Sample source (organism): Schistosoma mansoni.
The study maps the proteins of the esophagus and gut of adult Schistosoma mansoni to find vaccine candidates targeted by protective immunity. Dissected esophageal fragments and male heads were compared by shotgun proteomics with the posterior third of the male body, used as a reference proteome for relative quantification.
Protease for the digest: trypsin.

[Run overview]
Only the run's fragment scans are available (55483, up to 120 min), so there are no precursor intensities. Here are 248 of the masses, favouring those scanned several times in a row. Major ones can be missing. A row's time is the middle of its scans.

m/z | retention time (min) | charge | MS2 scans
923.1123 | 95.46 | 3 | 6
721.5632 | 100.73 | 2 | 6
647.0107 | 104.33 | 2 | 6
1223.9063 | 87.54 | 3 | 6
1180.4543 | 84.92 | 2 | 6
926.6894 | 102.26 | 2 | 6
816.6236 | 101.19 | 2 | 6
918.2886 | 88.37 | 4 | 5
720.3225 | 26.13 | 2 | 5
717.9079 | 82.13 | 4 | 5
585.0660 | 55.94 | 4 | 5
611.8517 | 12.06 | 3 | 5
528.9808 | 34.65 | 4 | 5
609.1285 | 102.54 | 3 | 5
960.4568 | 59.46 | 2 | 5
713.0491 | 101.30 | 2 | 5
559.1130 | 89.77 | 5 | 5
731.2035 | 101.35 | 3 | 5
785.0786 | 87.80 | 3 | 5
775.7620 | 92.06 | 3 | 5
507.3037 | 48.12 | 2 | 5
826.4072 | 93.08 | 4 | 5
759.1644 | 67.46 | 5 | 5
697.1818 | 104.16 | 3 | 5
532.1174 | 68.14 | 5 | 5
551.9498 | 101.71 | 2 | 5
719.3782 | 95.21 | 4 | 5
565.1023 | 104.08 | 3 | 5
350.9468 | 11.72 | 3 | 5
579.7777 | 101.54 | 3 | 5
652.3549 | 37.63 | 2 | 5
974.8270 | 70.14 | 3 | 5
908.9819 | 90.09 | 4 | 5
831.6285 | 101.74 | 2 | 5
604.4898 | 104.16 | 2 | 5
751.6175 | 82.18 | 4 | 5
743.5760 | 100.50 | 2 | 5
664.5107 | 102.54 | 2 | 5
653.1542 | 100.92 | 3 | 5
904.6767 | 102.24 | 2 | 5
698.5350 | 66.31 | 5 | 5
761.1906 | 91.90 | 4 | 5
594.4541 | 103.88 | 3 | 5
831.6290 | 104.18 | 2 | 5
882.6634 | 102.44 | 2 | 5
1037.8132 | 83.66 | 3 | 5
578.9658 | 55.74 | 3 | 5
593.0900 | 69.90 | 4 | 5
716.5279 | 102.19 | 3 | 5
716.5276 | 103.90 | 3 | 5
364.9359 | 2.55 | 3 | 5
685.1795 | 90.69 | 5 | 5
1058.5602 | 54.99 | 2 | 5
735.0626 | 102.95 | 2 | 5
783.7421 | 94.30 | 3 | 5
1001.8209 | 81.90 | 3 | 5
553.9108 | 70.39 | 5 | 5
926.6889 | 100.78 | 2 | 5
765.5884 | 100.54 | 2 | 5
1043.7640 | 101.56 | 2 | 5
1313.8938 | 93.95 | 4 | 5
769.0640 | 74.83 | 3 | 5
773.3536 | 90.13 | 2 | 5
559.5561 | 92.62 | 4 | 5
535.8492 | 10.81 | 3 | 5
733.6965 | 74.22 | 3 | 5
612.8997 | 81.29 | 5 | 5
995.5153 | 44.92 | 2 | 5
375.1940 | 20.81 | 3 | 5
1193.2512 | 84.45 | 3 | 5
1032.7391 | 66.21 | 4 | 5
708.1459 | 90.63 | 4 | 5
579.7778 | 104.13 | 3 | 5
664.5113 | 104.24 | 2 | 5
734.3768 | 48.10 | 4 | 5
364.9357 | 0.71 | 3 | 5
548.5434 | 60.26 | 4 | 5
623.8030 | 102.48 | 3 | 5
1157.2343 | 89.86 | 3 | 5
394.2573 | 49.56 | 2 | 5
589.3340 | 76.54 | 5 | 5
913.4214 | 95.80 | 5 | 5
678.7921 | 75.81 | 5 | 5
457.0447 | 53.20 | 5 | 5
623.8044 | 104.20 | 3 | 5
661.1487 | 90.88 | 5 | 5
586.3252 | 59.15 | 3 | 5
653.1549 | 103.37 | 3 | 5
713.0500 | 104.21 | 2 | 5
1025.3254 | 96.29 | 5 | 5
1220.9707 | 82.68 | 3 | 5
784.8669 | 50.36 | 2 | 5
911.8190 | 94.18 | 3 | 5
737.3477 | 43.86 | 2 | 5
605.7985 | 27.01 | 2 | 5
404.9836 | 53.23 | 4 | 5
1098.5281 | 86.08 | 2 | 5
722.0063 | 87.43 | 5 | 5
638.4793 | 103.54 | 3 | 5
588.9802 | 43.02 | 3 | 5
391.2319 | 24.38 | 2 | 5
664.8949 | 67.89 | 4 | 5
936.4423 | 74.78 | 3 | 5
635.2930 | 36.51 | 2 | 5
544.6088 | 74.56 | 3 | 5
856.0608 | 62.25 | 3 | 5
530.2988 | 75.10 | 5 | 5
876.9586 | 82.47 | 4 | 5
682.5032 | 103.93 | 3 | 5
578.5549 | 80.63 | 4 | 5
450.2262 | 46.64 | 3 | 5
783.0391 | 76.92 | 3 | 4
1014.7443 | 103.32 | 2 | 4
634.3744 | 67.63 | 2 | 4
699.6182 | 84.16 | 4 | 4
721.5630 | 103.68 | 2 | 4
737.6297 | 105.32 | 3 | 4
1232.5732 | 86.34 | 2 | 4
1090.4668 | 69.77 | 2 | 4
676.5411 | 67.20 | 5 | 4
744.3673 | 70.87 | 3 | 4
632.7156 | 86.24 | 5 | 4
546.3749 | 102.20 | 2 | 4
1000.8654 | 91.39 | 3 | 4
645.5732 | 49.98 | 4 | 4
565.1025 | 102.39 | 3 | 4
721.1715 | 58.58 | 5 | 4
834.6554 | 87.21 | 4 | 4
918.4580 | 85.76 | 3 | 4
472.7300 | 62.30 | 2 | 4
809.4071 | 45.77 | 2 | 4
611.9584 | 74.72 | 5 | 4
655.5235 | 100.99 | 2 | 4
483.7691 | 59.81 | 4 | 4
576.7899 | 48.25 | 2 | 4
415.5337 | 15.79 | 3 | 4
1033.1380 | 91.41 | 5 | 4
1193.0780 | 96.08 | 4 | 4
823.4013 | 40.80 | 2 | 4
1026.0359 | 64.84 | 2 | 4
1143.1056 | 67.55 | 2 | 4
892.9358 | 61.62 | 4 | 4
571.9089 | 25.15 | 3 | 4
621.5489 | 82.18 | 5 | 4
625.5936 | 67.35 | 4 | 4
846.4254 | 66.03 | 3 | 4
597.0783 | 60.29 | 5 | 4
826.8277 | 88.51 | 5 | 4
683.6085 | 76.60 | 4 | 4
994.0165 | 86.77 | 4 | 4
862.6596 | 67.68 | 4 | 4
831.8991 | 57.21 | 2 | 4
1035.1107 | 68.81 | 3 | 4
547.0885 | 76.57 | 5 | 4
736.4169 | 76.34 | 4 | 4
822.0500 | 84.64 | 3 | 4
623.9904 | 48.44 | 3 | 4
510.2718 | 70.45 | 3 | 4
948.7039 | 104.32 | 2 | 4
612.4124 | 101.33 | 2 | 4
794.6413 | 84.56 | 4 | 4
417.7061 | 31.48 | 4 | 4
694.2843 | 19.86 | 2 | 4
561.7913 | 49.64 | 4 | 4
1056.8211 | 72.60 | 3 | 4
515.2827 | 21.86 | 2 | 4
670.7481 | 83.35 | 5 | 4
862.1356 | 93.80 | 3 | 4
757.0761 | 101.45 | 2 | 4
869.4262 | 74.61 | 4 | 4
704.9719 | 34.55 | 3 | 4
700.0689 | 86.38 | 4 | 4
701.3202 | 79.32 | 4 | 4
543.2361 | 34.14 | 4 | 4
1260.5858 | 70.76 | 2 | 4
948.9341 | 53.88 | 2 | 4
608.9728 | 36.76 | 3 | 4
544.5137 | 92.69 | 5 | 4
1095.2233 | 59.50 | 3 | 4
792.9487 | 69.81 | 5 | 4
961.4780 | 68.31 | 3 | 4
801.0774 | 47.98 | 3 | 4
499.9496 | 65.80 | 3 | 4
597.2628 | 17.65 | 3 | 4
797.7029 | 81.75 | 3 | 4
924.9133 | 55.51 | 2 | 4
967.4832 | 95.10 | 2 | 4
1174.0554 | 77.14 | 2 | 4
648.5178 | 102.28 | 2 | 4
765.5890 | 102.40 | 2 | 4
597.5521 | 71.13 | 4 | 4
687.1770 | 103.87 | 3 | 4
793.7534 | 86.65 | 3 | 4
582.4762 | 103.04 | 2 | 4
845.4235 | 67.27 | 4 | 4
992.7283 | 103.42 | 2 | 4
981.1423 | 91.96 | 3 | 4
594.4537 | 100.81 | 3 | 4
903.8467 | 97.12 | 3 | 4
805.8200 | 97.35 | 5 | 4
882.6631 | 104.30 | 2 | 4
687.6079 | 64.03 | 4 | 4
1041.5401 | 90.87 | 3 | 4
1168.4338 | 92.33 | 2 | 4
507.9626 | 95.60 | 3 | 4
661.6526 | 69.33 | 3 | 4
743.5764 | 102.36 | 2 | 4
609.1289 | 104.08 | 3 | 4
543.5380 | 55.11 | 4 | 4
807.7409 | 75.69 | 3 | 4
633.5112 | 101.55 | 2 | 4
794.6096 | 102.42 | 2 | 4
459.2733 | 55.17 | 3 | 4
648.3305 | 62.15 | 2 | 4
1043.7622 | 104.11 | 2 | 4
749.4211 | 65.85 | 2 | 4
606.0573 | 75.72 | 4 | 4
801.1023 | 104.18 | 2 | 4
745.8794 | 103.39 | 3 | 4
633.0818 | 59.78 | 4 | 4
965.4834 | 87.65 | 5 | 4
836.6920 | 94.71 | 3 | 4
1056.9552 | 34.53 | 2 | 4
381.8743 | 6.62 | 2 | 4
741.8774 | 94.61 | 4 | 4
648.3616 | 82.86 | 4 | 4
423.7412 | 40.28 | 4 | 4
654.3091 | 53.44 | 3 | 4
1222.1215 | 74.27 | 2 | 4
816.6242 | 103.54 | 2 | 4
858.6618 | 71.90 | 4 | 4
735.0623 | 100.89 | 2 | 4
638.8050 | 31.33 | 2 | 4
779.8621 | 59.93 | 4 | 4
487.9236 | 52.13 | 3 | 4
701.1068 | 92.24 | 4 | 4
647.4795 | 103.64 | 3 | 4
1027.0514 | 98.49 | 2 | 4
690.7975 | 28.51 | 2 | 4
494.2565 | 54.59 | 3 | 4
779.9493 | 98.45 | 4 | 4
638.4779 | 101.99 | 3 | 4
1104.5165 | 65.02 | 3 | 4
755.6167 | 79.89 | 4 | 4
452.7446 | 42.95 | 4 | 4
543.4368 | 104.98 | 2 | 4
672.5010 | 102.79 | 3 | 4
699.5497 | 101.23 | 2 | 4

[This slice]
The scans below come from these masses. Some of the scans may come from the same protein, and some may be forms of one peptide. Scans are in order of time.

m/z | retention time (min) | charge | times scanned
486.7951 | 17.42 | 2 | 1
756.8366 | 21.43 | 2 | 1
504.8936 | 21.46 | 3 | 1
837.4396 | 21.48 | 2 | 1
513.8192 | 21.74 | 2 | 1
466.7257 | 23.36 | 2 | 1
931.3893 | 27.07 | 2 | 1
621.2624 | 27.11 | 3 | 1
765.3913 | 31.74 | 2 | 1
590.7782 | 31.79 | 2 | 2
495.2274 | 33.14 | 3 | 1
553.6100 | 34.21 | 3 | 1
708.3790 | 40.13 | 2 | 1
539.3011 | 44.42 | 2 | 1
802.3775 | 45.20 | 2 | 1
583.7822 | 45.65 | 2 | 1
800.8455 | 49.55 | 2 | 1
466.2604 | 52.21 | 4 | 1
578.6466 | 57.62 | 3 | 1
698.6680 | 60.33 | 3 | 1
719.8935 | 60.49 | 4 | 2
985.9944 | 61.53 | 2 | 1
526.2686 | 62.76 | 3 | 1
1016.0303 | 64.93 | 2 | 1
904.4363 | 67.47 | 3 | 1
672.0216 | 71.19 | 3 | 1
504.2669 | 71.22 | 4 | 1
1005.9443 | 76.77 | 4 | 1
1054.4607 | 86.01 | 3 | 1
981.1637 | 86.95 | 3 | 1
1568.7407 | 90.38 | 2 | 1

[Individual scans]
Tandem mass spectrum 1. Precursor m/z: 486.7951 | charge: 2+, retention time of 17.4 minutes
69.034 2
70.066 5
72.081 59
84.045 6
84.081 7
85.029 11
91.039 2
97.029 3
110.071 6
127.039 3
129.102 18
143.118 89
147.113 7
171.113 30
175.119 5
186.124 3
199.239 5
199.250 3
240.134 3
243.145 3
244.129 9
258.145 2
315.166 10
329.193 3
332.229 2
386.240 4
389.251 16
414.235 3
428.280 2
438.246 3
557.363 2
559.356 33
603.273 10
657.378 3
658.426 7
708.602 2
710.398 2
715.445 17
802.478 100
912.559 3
Proposed peptide: AVSGVAVGGKK, secure
Identified fragments: 72.081 (immonium V), 84.081 (immonium K-NH3), 129.102 (y1-H2O), 143.118 (a2), 147.113 (y1), 171.113 (b2), 186.124 (internal GK), 240.134 (b3-H2O), 243.145 (internal GGK), 244.129 (internal VSG), 258.145 (b3), 315.166 (b4), 332.229 (y3), 386.240 (a5), 389.251 (y4), 414.235 (b5), 559.356 (y6), 658.426 (y7), 715.445 (y8), 802.478 (y9)

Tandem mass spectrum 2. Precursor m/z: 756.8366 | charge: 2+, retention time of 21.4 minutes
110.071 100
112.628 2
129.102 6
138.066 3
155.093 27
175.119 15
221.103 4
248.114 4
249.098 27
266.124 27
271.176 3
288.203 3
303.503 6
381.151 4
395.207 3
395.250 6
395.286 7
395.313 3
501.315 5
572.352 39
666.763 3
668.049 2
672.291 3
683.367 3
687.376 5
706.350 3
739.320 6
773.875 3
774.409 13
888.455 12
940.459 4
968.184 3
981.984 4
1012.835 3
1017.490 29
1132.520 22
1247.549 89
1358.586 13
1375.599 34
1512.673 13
Proposed peptide: HQDDENSDANVIR, secure
Identified fragments: 110.071 (immonium H), 175.119 (y1), 248.114 (b2-H2O), 249.098 (b2-NH3), 266.124 (b2), 271.176 (y2-NH3), 288.203 (y2), 381.151 (b3), 501.315 (y4), 572.352 (y5), 687.376 (y6), 774.409 (y7), 888.455 (y8), 1017.490 (y9), 1132.520 (y10), 1247.549 (y11), 1358.586 (y12-NH3), 1375.599 (y12), 1512.673 (precursor)

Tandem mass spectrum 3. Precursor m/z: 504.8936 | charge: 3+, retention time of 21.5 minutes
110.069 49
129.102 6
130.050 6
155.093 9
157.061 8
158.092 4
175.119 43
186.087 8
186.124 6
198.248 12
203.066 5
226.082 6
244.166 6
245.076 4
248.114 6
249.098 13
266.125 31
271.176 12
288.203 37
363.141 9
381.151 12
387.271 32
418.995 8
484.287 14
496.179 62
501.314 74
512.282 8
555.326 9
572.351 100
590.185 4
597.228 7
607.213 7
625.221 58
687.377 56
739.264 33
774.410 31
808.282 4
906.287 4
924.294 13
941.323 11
Same neutral mass as scan 2, at another charge and at about the same time. The peaks in common include that scan's b2, b3, y1, y2, y4, y5, y6 and y7.
Proposed peptide: HQDDENSDANVIR, secure
Identified fragments: 110.069 (immonium H), 158.092 (y1-NH3), 175.119 (y1), 186.087 (internal AN), 203.066 (internal SD), 245.076 (internal DE), 248.114 (b2-H2O), 249.098 (b2-NH3), 266.125 (b2), 271.176 (y2-NH3), 288.203 (y2), 363.141 (b3-H2O), 381.151 (b3), 387.271 (y3), 484.287 (y4-NH3), 496.179 (b4), 501.314 (y4), 555.326 (y5-NH3), 572.351 (y5), 597.228 (a5), 607.213 (b5-H2O), 625.221 (b5), 687.377 (y6), 739.264 (b6), 774.410 (y7), 808.282 (b7-H2O), 924.294 (b8-NH3), 941.323 (b8)

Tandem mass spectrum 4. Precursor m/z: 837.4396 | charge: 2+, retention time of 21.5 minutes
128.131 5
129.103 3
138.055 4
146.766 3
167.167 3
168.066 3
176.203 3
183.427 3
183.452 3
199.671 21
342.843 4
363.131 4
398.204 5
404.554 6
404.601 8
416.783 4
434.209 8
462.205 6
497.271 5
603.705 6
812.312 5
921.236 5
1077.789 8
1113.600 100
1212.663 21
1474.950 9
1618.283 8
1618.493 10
Proposed peptide: TGM[+15.9949]GVVPQGAAQSAQKK, uncertain
Identified fragments: 129.103 (y1-H2O), 363.131 (b4), 398.204 (b5-CH4SO), 434.209 (a5), 462.205 (b5), 497.271 (b6-CH4SO), 1113.600 (y11), 1212.663 (y12)

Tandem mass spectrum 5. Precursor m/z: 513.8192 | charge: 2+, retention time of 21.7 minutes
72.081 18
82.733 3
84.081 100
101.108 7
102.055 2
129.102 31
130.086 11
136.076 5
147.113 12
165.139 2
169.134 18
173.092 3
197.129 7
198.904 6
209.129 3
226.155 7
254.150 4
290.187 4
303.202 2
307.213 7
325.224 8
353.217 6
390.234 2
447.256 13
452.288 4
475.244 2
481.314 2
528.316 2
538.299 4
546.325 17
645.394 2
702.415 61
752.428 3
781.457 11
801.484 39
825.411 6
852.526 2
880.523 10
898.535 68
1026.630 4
Proposed peptide: KPVGVVGSGVK, secure
Identified fragments: 72.081 (immonium V), 84.081 (immonium K-NH3), 101.108 (a1), 129.102 (y1-H2O), 130.086 (y1-NH3), 147.113 (y1), 169.134 (internal PV-CO), 197.129 (internal PV), 209.129 (b2-NH3), 226.155 (b2), 254.150 (internal PVG), 303.202 (y3), 307.213 (b3-H2O), 325.224 (b3), 353.217 (internal PVGV), 390.234 (y4), 447.256 (y5), 452.288 (internal PVGVV), 481.314 (b5), 528.316 (y6-H2O), 546.325 (y6), 645.394 (y7), 702.415 (y8), 781.457 (b9), 801.484 (y9), 852.526 (a10), 880.523 (b10), 898.535 (y10), 1026.630 (precursor)

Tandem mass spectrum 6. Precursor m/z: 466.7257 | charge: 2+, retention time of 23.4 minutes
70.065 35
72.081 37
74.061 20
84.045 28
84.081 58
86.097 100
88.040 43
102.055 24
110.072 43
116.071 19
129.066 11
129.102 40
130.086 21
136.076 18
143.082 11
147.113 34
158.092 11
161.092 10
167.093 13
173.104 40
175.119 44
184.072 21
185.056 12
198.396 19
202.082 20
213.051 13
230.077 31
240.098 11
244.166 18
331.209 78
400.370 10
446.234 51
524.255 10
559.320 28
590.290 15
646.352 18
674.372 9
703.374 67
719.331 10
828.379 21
Proposed peptide: NDGSIDGVR, secure
Identified fragments: 72.081 (immonium V), 86.097 (immonium L/I), 88.040 (immonium D), 158.092 (y1-NH3), 175.119 (y1), 202.082 (a2), 213.051 (b2-NH3), 230.077 (b2), 331.209 (y3), 446.234 (y4), 559.320 (y5), 646.352 (y6), 703.374 (y7)

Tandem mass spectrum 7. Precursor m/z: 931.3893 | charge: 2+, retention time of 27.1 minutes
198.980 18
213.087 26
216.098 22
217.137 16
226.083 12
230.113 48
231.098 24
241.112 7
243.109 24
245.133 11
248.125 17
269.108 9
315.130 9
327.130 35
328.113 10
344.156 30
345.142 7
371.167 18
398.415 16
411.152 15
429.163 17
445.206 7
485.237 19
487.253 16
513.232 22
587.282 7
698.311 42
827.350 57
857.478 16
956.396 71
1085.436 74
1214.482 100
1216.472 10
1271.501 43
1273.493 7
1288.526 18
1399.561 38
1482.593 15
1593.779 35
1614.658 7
Proposed peptide: MIMHGQEEEEGQTNQT, secure
Identified fragments: 216.098 (internal TN), 217.137 (a2), 230.113 (y2-H2O), 231.098 (y2-NH3), 241.112 (internal MH-CO), 243.109 (internal NQ), 245.133 (b2), 248.125 (y2), 269.108 (internal MH), 315.130 (internal GQE), 344.156 (y3-H2O), 345.142 (y3-NH3), 445.206 (y4-H2O), 485.237 (a4), 513.232 (b4), 698.311 (b6), 827.350 (b7), 956.396 (b8), 1085.436 (b9), 1214.482 (b10), 1271.501 (b11), 1399.561 (b12), 1482.593 (b13-H2O), 1614.658 (b14)

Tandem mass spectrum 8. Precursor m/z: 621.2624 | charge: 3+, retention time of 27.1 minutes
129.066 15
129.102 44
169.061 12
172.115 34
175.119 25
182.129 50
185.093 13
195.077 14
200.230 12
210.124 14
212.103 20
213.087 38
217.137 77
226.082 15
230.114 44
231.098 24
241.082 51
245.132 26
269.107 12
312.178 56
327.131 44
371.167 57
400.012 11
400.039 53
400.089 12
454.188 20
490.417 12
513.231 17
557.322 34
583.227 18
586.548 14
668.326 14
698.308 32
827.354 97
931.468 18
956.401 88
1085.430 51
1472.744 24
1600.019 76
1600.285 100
The same neutral mass as scan 7, in a different charge state and at about the same time. The peaks in common include scan 7's b2, b4, b6, b7, b8 and b9.
Proposed peptide: MIMHGQEEEEGQTNQT, probable
Identified fragments: 217.137 (a2), 230.114 (y2-H2O), 231.098 (y2-NH3), 245.132 (b2), 454.188 (internal MHGQ), 513.231 (b4), 698.308 (b6), 827.354 (b7), 956.401 (b8), 1085.430 (b9)

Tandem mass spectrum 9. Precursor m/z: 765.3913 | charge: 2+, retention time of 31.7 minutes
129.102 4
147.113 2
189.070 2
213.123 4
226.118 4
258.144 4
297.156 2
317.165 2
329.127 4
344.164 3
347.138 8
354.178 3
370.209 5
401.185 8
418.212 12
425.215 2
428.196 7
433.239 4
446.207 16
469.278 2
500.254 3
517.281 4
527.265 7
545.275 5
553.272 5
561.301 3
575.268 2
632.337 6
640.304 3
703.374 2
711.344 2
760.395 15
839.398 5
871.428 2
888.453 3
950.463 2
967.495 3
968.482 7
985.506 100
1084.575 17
Proposed peptide: TGMGVVPQGAAQSAQK, secure
Identified fragments: 129.102 (y1-H2O), 147.113 (y1), 189.070 (internal GM), 226.118 (internal PQ), 258.144 (y2-NH3), 329.127 (b4-H2O), 347.138 (b4), 354.178 (internal PQGA), 418.212 (a5), 425.215 (internal PQGAA), 428.196 (b5-H2O), 433.239 (y4), 446.207 (b5), 517.281 (a6), 527.265 (b6-H2O), 545.275 (b6), 553.272 (internal PQGAAQ), 561.301 (y5), 632.337 (y6), 703.374 (y7), 760.395 (y8), 871.428 (y9-NH3), 888.453 (y9), 967.495 (y10-H2O), 968.482 (y10-NH3), 985.506 (y10), 1084.575 (y11)

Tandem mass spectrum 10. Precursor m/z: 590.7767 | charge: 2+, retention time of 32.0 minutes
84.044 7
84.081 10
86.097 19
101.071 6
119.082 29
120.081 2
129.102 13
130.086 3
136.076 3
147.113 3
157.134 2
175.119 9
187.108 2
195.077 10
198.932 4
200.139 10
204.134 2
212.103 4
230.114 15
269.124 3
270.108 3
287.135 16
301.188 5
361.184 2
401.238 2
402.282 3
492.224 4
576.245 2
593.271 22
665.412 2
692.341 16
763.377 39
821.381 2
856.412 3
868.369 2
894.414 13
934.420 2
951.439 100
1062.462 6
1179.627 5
Proposed peptide: TQGMAVTMGER, secure
Identified fragments: 84.044 (immonium E-H2O), 101.071 (immonium Q), 175.119 (y1), 212.103 (b2-H2O), 230.114 (b2), 269.124 (b3-H2O), 270.108 (b3-NH3), 287.135 (b3), 361.184 (y3), 492.224 (y4), 576.245 (y5-NH3), 593.271 (y5), 692.341 (y6), 763.377 (y7), 894.414 (y8), 934.420 (y9-NH3), 951.439 (y9), 1062.462 (y10-NH3)

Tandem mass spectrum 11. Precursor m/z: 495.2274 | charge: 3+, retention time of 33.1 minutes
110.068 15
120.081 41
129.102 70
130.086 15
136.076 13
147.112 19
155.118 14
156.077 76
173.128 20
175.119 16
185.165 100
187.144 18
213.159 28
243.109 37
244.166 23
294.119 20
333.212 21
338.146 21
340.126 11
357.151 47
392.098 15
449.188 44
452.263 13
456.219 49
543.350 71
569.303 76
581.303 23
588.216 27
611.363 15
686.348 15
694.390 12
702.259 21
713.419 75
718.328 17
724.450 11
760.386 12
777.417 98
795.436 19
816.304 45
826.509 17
Proposed peptide: SHS[+79.9663]PVNNVLVNSH, probable
Identified fragments: 156.077 (y1), 243.109 (y2), 294.119 (b3-H3PO4), 340.126 (y3-NH3), 357.151 (y3), 392.098 (b3), 449.188 (b8-H2O^2), 456.219 (y4), 569.303 (y5), 581.303 (y11-H3PO4^2), 588.216 (b5), 702.259 (b6), 718.328 (b7-H3PO4), 816.304 (b7)

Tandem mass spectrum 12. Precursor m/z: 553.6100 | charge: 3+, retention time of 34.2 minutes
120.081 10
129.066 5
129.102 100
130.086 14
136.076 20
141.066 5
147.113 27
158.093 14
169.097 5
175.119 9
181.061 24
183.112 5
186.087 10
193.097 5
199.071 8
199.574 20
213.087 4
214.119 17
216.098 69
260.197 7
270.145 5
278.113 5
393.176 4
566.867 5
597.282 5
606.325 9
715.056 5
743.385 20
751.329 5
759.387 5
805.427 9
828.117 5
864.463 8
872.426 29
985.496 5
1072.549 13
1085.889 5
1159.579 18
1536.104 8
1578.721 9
Proposed peptide: SQVNASSIEHSQMLK, secure
Identified fragments: 129.102 (y1-H2O), 130.086 (y1-NH3), 147.113 (y1), 199.071 (b2-NH3), 216.098 (b2), 260.197 (y2), 606.325 (y5), 743.385 (y6), 872.426 (y7), 1072.549 (y9), 1159.579 (y10)

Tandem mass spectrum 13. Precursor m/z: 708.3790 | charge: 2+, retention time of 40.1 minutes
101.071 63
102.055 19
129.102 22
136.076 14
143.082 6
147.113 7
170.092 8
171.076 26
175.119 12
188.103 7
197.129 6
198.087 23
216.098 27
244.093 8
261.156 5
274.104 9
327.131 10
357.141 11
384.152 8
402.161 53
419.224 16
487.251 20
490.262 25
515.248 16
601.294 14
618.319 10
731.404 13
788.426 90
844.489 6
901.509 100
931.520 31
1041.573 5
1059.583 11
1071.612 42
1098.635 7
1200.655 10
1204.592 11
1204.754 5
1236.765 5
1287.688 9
Proposed peptide: QDIQSSQVLIER, secure
Identified fragments: 101.071 (a1), 102.055 (immonium E), 175.119 (y1), 216.098 (a2), 244.093 (b2), 844.489 (y7), 931.520 (y8), 1041.573 (y9-H2O), 1059.583 (y9), 1287.688 (y11)

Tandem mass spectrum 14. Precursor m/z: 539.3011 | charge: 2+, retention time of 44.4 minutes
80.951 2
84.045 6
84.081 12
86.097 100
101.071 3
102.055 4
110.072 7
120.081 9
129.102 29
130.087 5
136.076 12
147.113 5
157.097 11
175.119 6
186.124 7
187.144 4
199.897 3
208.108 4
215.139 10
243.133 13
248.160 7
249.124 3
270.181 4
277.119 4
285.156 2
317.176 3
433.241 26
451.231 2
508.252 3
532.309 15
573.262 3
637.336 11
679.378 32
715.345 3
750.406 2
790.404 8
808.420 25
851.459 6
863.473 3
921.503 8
Proposed peptide: GVIEFVGQTK, secure
Identified fragments: 84.045 (immonium E-H2O), 84.081 (immonium K-NH3), 86.097 (immonium L/I), 101.071 (immonium Q), 102.055 (immonium E), 120.081 (immonium F), 129.102 (a2), 130.087 (y1-NH3), 147.113 (y1), 157.097 (b2), 215.139 (internal IE-CO), 243.133 (internal IE), 248.160 (y2), 249.124 (internal EF-CO), 270.181 (b3), 277.119 (internal EF), 285.156 (internal VGQ), 433.241 (y4), 532.309 (y5), 679.378 (y6), 790.404 (y7-H2O), 808.420 (y7), 921.503 (y8)

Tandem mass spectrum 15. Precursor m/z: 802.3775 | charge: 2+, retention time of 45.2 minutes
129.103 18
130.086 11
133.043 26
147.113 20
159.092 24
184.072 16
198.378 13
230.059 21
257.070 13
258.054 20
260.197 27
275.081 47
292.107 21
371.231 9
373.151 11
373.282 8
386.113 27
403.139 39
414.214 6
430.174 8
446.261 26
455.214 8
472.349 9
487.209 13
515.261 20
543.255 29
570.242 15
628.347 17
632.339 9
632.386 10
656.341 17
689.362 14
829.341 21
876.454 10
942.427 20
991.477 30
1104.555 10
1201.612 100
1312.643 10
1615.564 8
Proposed peptide: C[+57.0215]NQPIDEDC[+57.0215]VLIK, secure
Identified fragments: 129.103 (y1-H2O), 130.086 (y1-NH3), 133.043 (a1), 147.113 (y1), 257.070 (b2-H2O), 258.054 (b2-NH3), 260.197 (y2), 275.081 (b2), 373.282 (y3), 386.113 (b3-NH3), 403.139 (b3), 455.214 (internal PIDE), 472.349 (y4), 570.242 (internal PIDED), 632.386 (y5), 876.454 (y7), 991.477 (y8), 1104.555 (y9), 1201.612 (y10), 1312.643 (y11-NH3)

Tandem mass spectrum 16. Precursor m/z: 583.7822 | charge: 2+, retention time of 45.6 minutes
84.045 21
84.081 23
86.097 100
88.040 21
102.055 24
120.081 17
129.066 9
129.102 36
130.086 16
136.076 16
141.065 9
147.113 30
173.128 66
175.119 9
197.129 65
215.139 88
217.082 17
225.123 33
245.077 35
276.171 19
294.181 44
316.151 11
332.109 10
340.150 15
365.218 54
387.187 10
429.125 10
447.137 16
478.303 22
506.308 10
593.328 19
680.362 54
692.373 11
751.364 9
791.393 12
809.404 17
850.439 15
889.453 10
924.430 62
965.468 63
Proposed peptide: ELDESDIAFK, secure
Identified fragments: 84.045 (immonium E-H2O), 84.081 (immonium K-NH3), 86.097 (immonium L/I), 88.040 (immonium D), 102.055 (a1), 120.081 (immonium F), 129.102 (y1-H2O), 130.086 (y1-NH3), 147.113 (y1), 215.139 (a2), 217.082 (internal ES), 225.123 (b2-H2O), 245.077 (internal DE), 276.171 (y2-H2O), 294.181 (y2), 316.151 (internal SDI), 332.109 (internal DES), 340.150 (b3-H2O), 365.218 (y3), 387.187 (internal SDIA), 447.137 (internal DESD), 478.303 (y4), 593.328 (y5), 680.362 (y6), 791.393 (y7-H2O), 809.404 (y7), 924.430 (y8)

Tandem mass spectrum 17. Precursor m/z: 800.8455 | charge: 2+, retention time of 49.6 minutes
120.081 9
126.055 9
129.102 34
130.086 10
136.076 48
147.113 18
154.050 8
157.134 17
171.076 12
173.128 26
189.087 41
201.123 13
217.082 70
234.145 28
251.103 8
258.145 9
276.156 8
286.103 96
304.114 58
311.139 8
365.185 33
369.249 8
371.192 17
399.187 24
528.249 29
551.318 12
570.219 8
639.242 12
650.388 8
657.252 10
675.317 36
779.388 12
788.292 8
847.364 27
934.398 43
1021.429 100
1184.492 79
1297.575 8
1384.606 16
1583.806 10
Proposed peptide: SESLYSSGDFYMSK, secure
Identified fragments: 120.081 (immonium F), 129.102 (y1-H2O), 130.086 (y1-NH3), 136.076 (immonium Y), 147.113 (y1), 173.128 (internal SL-CO), 189.087 (a2), 201.123 (internal SL), 217.082 (b2), 234.145 (y2), 251.103 (internal YS), 286.103 (b3-H2O), 304.114 (b3), 311.139 (internal FY), 365.185 (y3), 399.187 (b4-H2O), 528.249 (y4), 675.317 (y5), 847.364 (y7), 934.398 (y8), 1021.429 (y9), 1184.492 (y10), 1297.575 (y11), 1384.606 (y12)

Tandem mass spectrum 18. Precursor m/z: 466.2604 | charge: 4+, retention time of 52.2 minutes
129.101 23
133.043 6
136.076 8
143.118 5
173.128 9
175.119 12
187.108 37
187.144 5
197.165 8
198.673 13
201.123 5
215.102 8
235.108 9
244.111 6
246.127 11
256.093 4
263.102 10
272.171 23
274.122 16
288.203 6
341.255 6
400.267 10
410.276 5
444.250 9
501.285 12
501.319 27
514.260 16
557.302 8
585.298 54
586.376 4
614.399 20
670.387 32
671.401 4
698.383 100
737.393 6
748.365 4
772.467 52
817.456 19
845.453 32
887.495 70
Proposed peptide: KVIC[+57.0215]LFDVDGTLTKPR, secure
Identified fragments: 133.043 (immonium C(cam)), 175.119 (y1), 272.171 (y2), 341.255 (b3), 400.267 (y3), 444.250 (y8^2), 501.285 (b4), 501.319 (y4), 614.399 (y5), 772.467 (y7), 887.495 (y8)

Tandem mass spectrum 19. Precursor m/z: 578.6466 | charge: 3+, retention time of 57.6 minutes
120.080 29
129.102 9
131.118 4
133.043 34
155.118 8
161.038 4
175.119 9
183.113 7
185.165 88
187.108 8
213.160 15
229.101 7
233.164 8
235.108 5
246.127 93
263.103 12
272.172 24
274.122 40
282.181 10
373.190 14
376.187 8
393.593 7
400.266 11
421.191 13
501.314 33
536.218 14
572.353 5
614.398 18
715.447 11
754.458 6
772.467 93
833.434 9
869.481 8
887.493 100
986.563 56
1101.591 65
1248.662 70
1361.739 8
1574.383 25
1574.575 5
Against scan 18, this peptide measures about 128.09 Da lighter. The peaks in common include scan 18's y1, y2, y3, y4, y5, y7 and y8. Moved by the same mass: scan 18's b3 to 213.160 (b2 here), b4 to 373.190 (b3 here).
Proposed peptide: VIC[+57.0215]LFDVDGTLTKPR, secure
Identified fragments: 120.080 (immonium F), 133.043 (immonium C(cam)), 175.119 (y1), 185.165 (a2), 213.160 (b2), 235.108 (internal FD-CO), 246.127 (internal IC[+57.0215]-CO), 263.103 (internal FD), 272.172 (y2), 274.122 (internal IC[+57.0215]), 373.190 (b3), 376.187 (internal LFD), 400.266 (y3), 421.191 (internal C[+57.0215]LF), 501.314 (y4), 536.218 (internal C[+57.0215]LFD), 614.398 (y5), 715.447 (y6), 754.458 (y7-H2O), 772.467 (y7), 869.481 (y8-H2O), 887.493 (y8), 986.563 (y9), 1101.591 (y10), 1248.662 (y11), 1361.739 (y12)

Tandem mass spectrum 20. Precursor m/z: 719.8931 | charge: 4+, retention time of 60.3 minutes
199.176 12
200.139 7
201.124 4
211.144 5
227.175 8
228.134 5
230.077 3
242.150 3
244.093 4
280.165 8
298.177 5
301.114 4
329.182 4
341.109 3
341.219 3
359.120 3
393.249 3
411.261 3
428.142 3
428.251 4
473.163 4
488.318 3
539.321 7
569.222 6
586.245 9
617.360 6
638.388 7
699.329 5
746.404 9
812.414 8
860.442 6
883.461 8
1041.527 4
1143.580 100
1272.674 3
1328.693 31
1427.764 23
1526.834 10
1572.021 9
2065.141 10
Proposed peptide: LLDGGENLPLSIQVVGKPYHEETVLR, probable
Identified fragments: 200.139 (internal NL-CO), 201.124 (internal LS), 211.144 (internal LP), 227.175 (b2), 228.134 (internal NL), 230.077 (internal DGG), 242.150 (internal IQ), 244.093 (internal EN), 280.165 (internal PLS-H2O), 298.177 (internal PLS), 301.114 (internal GEN), 329.182 (internal SIQ), 341.219 (internal IQV), 359.120 (internal DGGE), 411.261 (internal LPLS), 428.251 (internal SIQV), 488.318 (y4), 539.321 (internal PLSIQ), 617.360 (y5), 638.388 (internal PLSIQV), 699.329 (b7), 746.404 (y6), 812.414 (b8), 883.461 (y7), 1143.580 (y9), 1328.693 (y11), 1427.764 (y12), 1526.834 (y13), 2065.141 (y18)

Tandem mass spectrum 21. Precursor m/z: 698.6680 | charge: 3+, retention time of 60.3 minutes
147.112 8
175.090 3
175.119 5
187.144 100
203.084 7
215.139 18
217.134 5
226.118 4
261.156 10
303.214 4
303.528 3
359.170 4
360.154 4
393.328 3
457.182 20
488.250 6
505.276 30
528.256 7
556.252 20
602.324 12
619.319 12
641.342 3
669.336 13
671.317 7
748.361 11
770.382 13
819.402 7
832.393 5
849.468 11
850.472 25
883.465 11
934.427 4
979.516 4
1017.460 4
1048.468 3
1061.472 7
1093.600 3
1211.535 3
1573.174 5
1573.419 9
Proposed peptide: TLDGFHVIYNDAENPFNK, secure
Identified fragments: 147.112 (y1), 187.144 (a2), 215.139 (b2), 261.156 (y2), 359.170 (internal NPF), 457.182 (internal DGFH), 488.250 (y4-NH3), 505.276 (y4), 619.319 (y5), 671.317 (b6), 748.361 (y6), 770.382 (b7), 819.402 (y7), 883.465 (b8), 934.427 (y8), 1048.468 (y9), 1211.535 (y10)

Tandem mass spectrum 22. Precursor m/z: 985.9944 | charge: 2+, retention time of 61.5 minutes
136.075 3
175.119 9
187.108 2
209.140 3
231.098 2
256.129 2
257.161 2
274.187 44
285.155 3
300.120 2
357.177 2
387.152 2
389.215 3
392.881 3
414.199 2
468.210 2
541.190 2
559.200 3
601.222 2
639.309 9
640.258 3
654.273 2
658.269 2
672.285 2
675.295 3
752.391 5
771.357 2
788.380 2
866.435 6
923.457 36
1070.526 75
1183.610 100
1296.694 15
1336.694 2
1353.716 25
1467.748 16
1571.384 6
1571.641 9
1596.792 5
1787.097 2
Proposed peptide: VSSTENGIIFGNISYDVR, secure
Identified fragments: 136.075 (immonium Y), 175.119 (y1), 187.108 (b2), 231.098 (internal TE), 256.129 (b3-H2O), 257.161 (y2-NH3), 274.187 (y2), 285.155 (internal NGI), 357.177 (b4-H2O), 389.215 (y3), 414.199 (internal ENGI), 639.309 (y5), 658.269 (b7-NH3), 675.295 (b7), 752.391 (y6), 771.357 (b8-NH3), 788.380 (b8), 866.435 (y7), 923.457 (y8), 1070.526 (y9), 1183.610 (y10), 1296.694 (y11), 1336.694 (y12-NH3), 1353.716 (y12), 1467.748 (y13), 1596.792 (y14)

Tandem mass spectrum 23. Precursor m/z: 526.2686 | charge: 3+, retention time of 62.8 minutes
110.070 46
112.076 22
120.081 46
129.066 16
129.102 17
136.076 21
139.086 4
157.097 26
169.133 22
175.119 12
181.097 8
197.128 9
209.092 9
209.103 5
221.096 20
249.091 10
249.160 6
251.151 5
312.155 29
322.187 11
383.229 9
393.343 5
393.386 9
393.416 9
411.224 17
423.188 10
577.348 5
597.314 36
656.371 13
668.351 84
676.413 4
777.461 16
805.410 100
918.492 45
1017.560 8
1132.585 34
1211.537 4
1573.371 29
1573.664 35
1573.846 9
Proposed peptide: M[+15.9949]TPVDVLHAFQFR, secure
Identified fragments: 110.070 (immonium H), 120.081 (immonium F), 169.133 (internal PV-CO), 175.119 (y1), 197.128 (internal PV), 209.103 (internal HA), 221.096 (a2), 249.091 (b2), 251.151 (internal LH), 312.155 (internal PVD), 322.187 (y2), 411.224 (y10^3), 597.314 (y4), 668.351 (y5), 805.410 (y6), 918.492 (y7), 1017.560 (y8), 1132.585 (y9)

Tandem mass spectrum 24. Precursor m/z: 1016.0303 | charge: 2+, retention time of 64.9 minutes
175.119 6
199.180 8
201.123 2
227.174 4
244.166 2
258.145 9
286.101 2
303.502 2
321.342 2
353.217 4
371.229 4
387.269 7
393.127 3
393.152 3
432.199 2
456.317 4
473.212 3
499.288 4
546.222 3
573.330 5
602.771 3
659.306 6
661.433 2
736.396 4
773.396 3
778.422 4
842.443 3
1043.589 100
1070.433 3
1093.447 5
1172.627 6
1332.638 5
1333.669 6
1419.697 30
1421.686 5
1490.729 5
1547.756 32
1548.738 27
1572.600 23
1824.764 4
Proposed peptide: LISGIGASC[+57.0215]EPPLYADIVR, secure
Identified fragments: 175.119 (y1), 199.180 (a2), 201.123 (internal IS), 227.174 (b2), 258.145 (internal ISG), 353.217 (b4-H2O), 371.229 (b4), 387.269 (y3), 573.330 (y5), 736.396 (y6), 1043.589 (y9), 1172.627 (y10), 1332.638 (y11), 1419.697 (y12), 1490.729 (y13), 1547.756 (y14)

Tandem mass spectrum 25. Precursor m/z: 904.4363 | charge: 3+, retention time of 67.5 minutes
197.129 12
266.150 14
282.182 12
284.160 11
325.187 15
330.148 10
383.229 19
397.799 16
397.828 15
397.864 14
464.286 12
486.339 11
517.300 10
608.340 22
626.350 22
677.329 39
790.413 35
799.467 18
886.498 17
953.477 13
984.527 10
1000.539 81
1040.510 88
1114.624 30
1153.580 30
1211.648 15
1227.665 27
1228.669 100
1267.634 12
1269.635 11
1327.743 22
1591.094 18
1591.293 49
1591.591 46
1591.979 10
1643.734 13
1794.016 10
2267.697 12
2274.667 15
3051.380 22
Proposed peptide: LTQPSVPMTIC[+57.0215]SENLSYLC[+57.0215]EQIK, probable
Identified fragments: 197.129 (b2-H2O), 266.150 (internal PSV-H2O), 284.160 (internal PSV), 325.187 (b3-H2O), 330.148 (internal PMT), 517.300 (y4), 608.340 (b6-H2O), 626.350 (b6), 677.329 (y5), 790.413 (y6), 953.477 (y7), 1040.510 (y8), 1267.634 (y10), 1643.734 (y13)

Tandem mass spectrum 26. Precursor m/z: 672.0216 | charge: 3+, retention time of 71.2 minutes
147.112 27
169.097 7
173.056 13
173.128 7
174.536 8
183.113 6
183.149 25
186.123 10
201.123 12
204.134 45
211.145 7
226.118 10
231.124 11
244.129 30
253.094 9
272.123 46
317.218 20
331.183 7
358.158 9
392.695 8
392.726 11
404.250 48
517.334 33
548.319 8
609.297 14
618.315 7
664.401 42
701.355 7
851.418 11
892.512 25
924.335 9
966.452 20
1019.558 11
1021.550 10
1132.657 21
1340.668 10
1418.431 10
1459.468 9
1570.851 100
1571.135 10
Proposed peptide: DGVIDKHDLEDIFISLGK, secure
Identified fragments: 147.112 (y1), 173.056 (b2), 173.128 (internal IS-CO), 183.113 (internal IS-H2O), 186.123 (y2-H2O), 201.123 (internal IS), 204.134 (y2), 244.129 (a3), 253.094 (internal HD), 272.123 (b3), 317.218 (y3), 358.158 (internal DLE), 404.250 (y4), 517.334 (y5), 664.401 (y6), 892.512 (y8), 1021.550 (y9)

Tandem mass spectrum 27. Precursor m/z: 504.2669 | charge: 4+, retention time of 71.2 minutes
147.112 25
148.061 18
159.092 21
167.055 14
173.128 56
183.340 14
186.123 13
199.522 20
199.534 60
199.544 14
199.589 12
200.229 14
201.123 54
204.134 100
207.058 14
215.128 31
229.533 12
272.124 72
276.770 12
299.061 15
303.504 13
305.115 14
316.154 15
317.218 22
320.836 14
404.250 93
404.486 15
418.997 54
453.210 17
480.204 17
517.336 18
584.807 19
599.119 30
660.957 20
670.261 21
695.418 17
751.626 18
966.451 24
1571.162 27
The same neutral mass as scan 26, at another charge and at about the same time. Recurring here: that scan's b3, y1, y2, y3, y4 and y5.
Proposed peptide: DGVIDKHDLEDIFISLGK, probable
Identified fragments: 147.112 (y1), 186.123 (y2-H2O), 204.134 (y2), 272.124 (b3), 317.218 (y3), 404.250 (y4), 517.336 (y5)

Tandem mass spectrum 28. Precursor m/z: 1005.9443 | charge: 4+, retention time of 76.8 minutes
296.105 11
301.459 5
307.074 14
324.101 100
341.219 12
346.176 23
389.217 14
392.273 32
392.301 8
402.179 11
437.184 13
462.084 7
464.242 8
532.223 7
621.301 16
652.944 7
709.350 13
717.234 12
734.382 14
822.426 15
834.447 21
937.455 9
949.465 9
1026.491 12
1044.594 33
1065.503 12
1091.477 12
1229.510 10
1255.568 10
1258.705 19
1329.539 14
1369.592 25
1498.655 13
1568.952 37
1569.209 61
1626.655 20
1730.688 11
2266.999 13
Proposed peptide: YC[+57.0215]LQFLEDYDTIHFFGDKTEEGGNDYEIFSDPR, probable
Identified fragments: 296.105 (a2), 324.101 (b2), 389.217 (internal LQF), 402.179 (internal C[+57.0215]LQ), 437.184 (b3), 621.301 (y5), 734.382 (y6), 1026.491 (y8), 1255.568 (y10), 1329.539 (b10-H2O), 1369.592 (y12), 1498.655 (y13)

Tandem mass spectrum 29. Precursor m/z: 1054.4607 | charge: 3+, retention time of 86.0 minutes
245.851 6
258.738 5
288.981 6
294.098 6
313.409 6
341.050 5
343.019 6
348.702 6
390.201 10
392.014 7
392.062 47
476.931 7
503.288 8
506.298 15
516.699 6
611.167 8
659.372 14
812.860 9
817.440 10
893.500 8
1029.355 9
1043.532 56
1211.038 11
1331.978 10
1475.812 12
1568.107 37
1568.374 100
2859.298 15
Proposed peptide: MM[+15.9949]GC[+57.0215]DPEETILNAFAC[+57.0215]FDPEGTGVINEK, uncertain or M[+15.9949]MGC[+57.0215]DPEETILNAFAC[+57.0215]FDPEGTGVINEK, outside chance
Too few site-determining ions to place the modification firmly.
Identified fragments (first sequence): 390.201 (y3), 503.288 (y4), 611.167 (b5), 659.372 (y6), 817.440 (y8), 1043.532 (y10)

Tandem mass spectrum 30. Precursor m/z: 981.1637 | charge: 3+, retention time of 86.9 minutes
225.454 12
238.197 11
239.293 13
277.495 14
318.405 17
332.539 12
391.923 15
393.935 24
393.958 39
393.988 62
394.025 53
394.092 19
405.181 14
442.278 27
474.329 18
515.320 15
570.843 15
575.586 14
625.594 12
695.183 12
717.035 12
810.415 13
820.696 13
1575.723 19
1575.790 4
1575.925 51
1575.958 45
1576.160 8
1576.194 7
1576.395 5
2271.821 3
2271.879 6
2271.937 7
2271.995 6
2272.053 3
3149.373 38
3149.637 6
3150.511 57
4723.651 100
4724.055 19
Proposed peptide: none found

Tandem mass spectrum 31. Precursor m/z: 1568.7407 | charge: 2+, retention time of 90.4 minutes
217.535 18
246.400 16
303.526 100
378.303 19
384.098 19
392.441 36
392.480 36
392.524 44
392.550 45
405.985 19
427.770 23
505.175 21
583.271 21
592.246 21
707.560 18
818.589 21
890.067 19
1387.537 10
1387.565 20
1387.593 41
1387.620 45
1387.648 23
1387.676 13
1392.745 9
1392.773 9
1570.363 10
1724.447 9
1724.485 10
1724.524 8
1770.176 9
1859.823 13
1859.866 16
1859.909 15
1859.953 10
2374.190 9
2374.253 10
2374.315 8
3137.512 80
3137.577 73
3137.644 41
Proposed peptide: ALLC[+57.0215]PTMFDLDPYVIPMSFDQVSYEGK, uncertain
Identified fragments: 583.271 (y5), 1387.620 (y12), 1859.909 (y16)

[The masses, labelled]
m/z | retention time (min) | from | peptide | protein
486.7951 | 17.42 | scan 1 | AVSGVAVGGKK | SRP40_C domain-containing protein (A0A5K4EKH2)
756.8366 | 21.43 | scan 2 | HQDDENSDANVIR | Coatomer subunit beta (A0A3Q0KKR9)
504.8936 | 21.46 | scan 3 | HQDDENSDANVIR | Coatomer subunit beta (A0A3Q0KKR9)
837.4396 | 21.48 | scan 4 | TGM[+15.9949]GVVPQGAAQSAQKK (uncertain) | SRP40_C domain-containing protein (A0A5K4EKH2), if the peptide is right
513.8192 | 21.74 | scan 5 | KPVGVVGSGVK | SRP40_C domain-containing protein (A0A5K4EKH2)
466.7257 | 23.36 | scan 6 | NDGSIDGVR | Putative tubulin-specific chaperone B (Tubulin folding cofactor B) (G4V5V7)
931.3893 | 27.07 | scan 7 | MIMHGQEEEEGQTNQT | Myosin regulatory light chain ef-hand protein (A0A5K4FCT1)
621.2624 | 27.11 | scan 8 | MIMHGQEEEEGQTNQT | Myosin regulatory light chain ef-hand protein (A0A5K4FCT1)
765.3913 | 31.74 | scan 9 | TGMGVVPQGAAQSAQK | SRP40_C domain-containing protein (A0A5K4EKH2)
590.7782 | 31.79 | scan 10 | TQGMAVTMGER | Coatomer subunit beta (A0A3Q0KKR9)
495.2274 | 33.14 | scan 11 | SHS[+79.9663]PVNNVLVNSH | Coatomer subunit beta (A0A3Q0KKR9)
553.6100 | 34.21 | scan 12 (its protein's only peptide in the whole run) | SQVNASSIEHSQMLK | Putative tuberin (A0A3Q0KNZ6) (rests on one peptide)
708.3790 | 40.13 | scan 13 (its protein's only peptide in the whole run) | QDIQSSQVLIER | Na_H_Exchanger domain-containing protein (A0A3Q0KTX2) (rests on one peptide)
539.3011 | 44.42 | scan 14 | GVIEFVGQTK | Putative tubulin-specific chaperone B (Tubulin folding cofactor B) (G4V5V7)
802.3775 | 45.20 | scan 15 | C[+57.0215]NQPIDEDC[+57.0215]VLIK | Amidase (O02034)
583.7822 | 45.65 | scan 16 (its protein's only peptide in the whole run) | ELDESDIAFK | Coiled-coil domain-containing protein 72 homolog (A0A5K4FDR8) (rests on one peptide)
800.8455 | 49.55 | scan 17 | SESLYSSGDFYMSK | Amidase (O02034)
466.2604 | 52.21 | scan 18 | KVIC[+57.0215]LFDVDGTLTKPR | Phosphomannomutase (G4VLR0)
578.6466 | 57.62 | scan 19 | VIC[+57.0215]LFDVDGTLTKPR | Phosphomannomutase (G4VLR0)
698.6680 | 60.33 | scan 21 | TLDGFHVIYNDAENPFNK | Amidase (O02034)
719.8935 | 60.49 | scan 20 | LLDGGENLPLSIQVVGKPYHEETVLR | Amidase (O02034)
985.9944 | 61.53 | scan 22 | VSSTENGIIFGNISYDVR | Coatomer subunit beta (A0A3Q0KKR9)
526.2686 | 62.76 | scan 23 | M[+15.9949]TPVDVLHAFQFR | Amidase (O02034)
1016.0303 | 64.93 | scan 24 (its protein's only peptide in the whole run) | LISGIGASC[+57.0215]EPPLYADIVR | Putative drug transporter (A0A3Q0KMY9) (rests on one peptide)
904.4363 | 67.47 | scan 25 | LTQPSVPMTIC[+57.0215]SENLSYLC[+57.0215]EQIK | Amidase (O02034)
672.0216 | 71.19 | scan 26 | DGVIDKHDLEDIFISLGK | Myosin regulatory light chain ef-hand protein (A0A5K4FCT1)
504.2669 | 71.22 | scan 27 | DGVIDKHDLEDIFISLGK | Myosin regulatory light chain ef-hand protein (A0A5K4FCT1)
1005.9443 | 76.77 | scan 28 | YC[+57.0215]LQFLEDYDTIHFFGDKTEEGGNDYEIFSDPR | Phosphomannomutase (G4VLR0)
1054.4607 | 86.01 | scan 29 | MM[+15.9949]GC[+57.0215]DPEETILNAFAC[+57.0215]FDPEGTGVINEK (only a guess) | Myosin regulatory light chain ef-hand protein (A0A5K4FCT1), if the peptide is right
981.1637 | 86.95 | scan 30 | unknown | -
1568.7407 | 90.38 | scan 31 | ALLC[+57.0215]PTMFDLDPYVIPMSFDQVSYEGK (uncertain) | Amidase (O02034), if the peptide is right

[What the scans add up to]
- Scans 1, 5 and 9: 3 peptides of SRP40_C domain-containing protein (A0A5K4EKH2). These scans cover residues 51-61 and 86-112 of its 604 residues. Scan 4 may belong here too.
- Scans 2, 3, 10, 11 and 22: 4 peptides of Coatomer subunit beta (A0A3Q0KKR9). These scans cover residues 851-868, 990-1000 and 1023-1048 of its 1048 residues.
- Scans 6 and 14: 2 peptides of Putative tubulin-specific chaperone B (Tubulin folding cofactor B) (G4V5V7). These scans cover residues 174-183 and 201-209 of its 242 residues.
- Scans 7, 8, 26 and 27: 2 peptides of Myosin regulatory light chain ef-hand protein (A0A5K4FCT1). These scans cover residues 45-62 and 160-175 of its 175 residues. Scan 29 may belong here too.
- Scans 15, 17, 20, 21, 23 and 25: 6 peptides of Amidase (O02034). These scans cover residues 81-103, 107-119, 184-196, 217-234, 556-569 and 573-598 of its 691 residues. Scan 31 may belong here too.
- Scans 18, 19 and 28: 3 peptides of Phosphomannomutase (G4VLR0). These scans cover residues 4-19 and 189-221 of its 245 residues.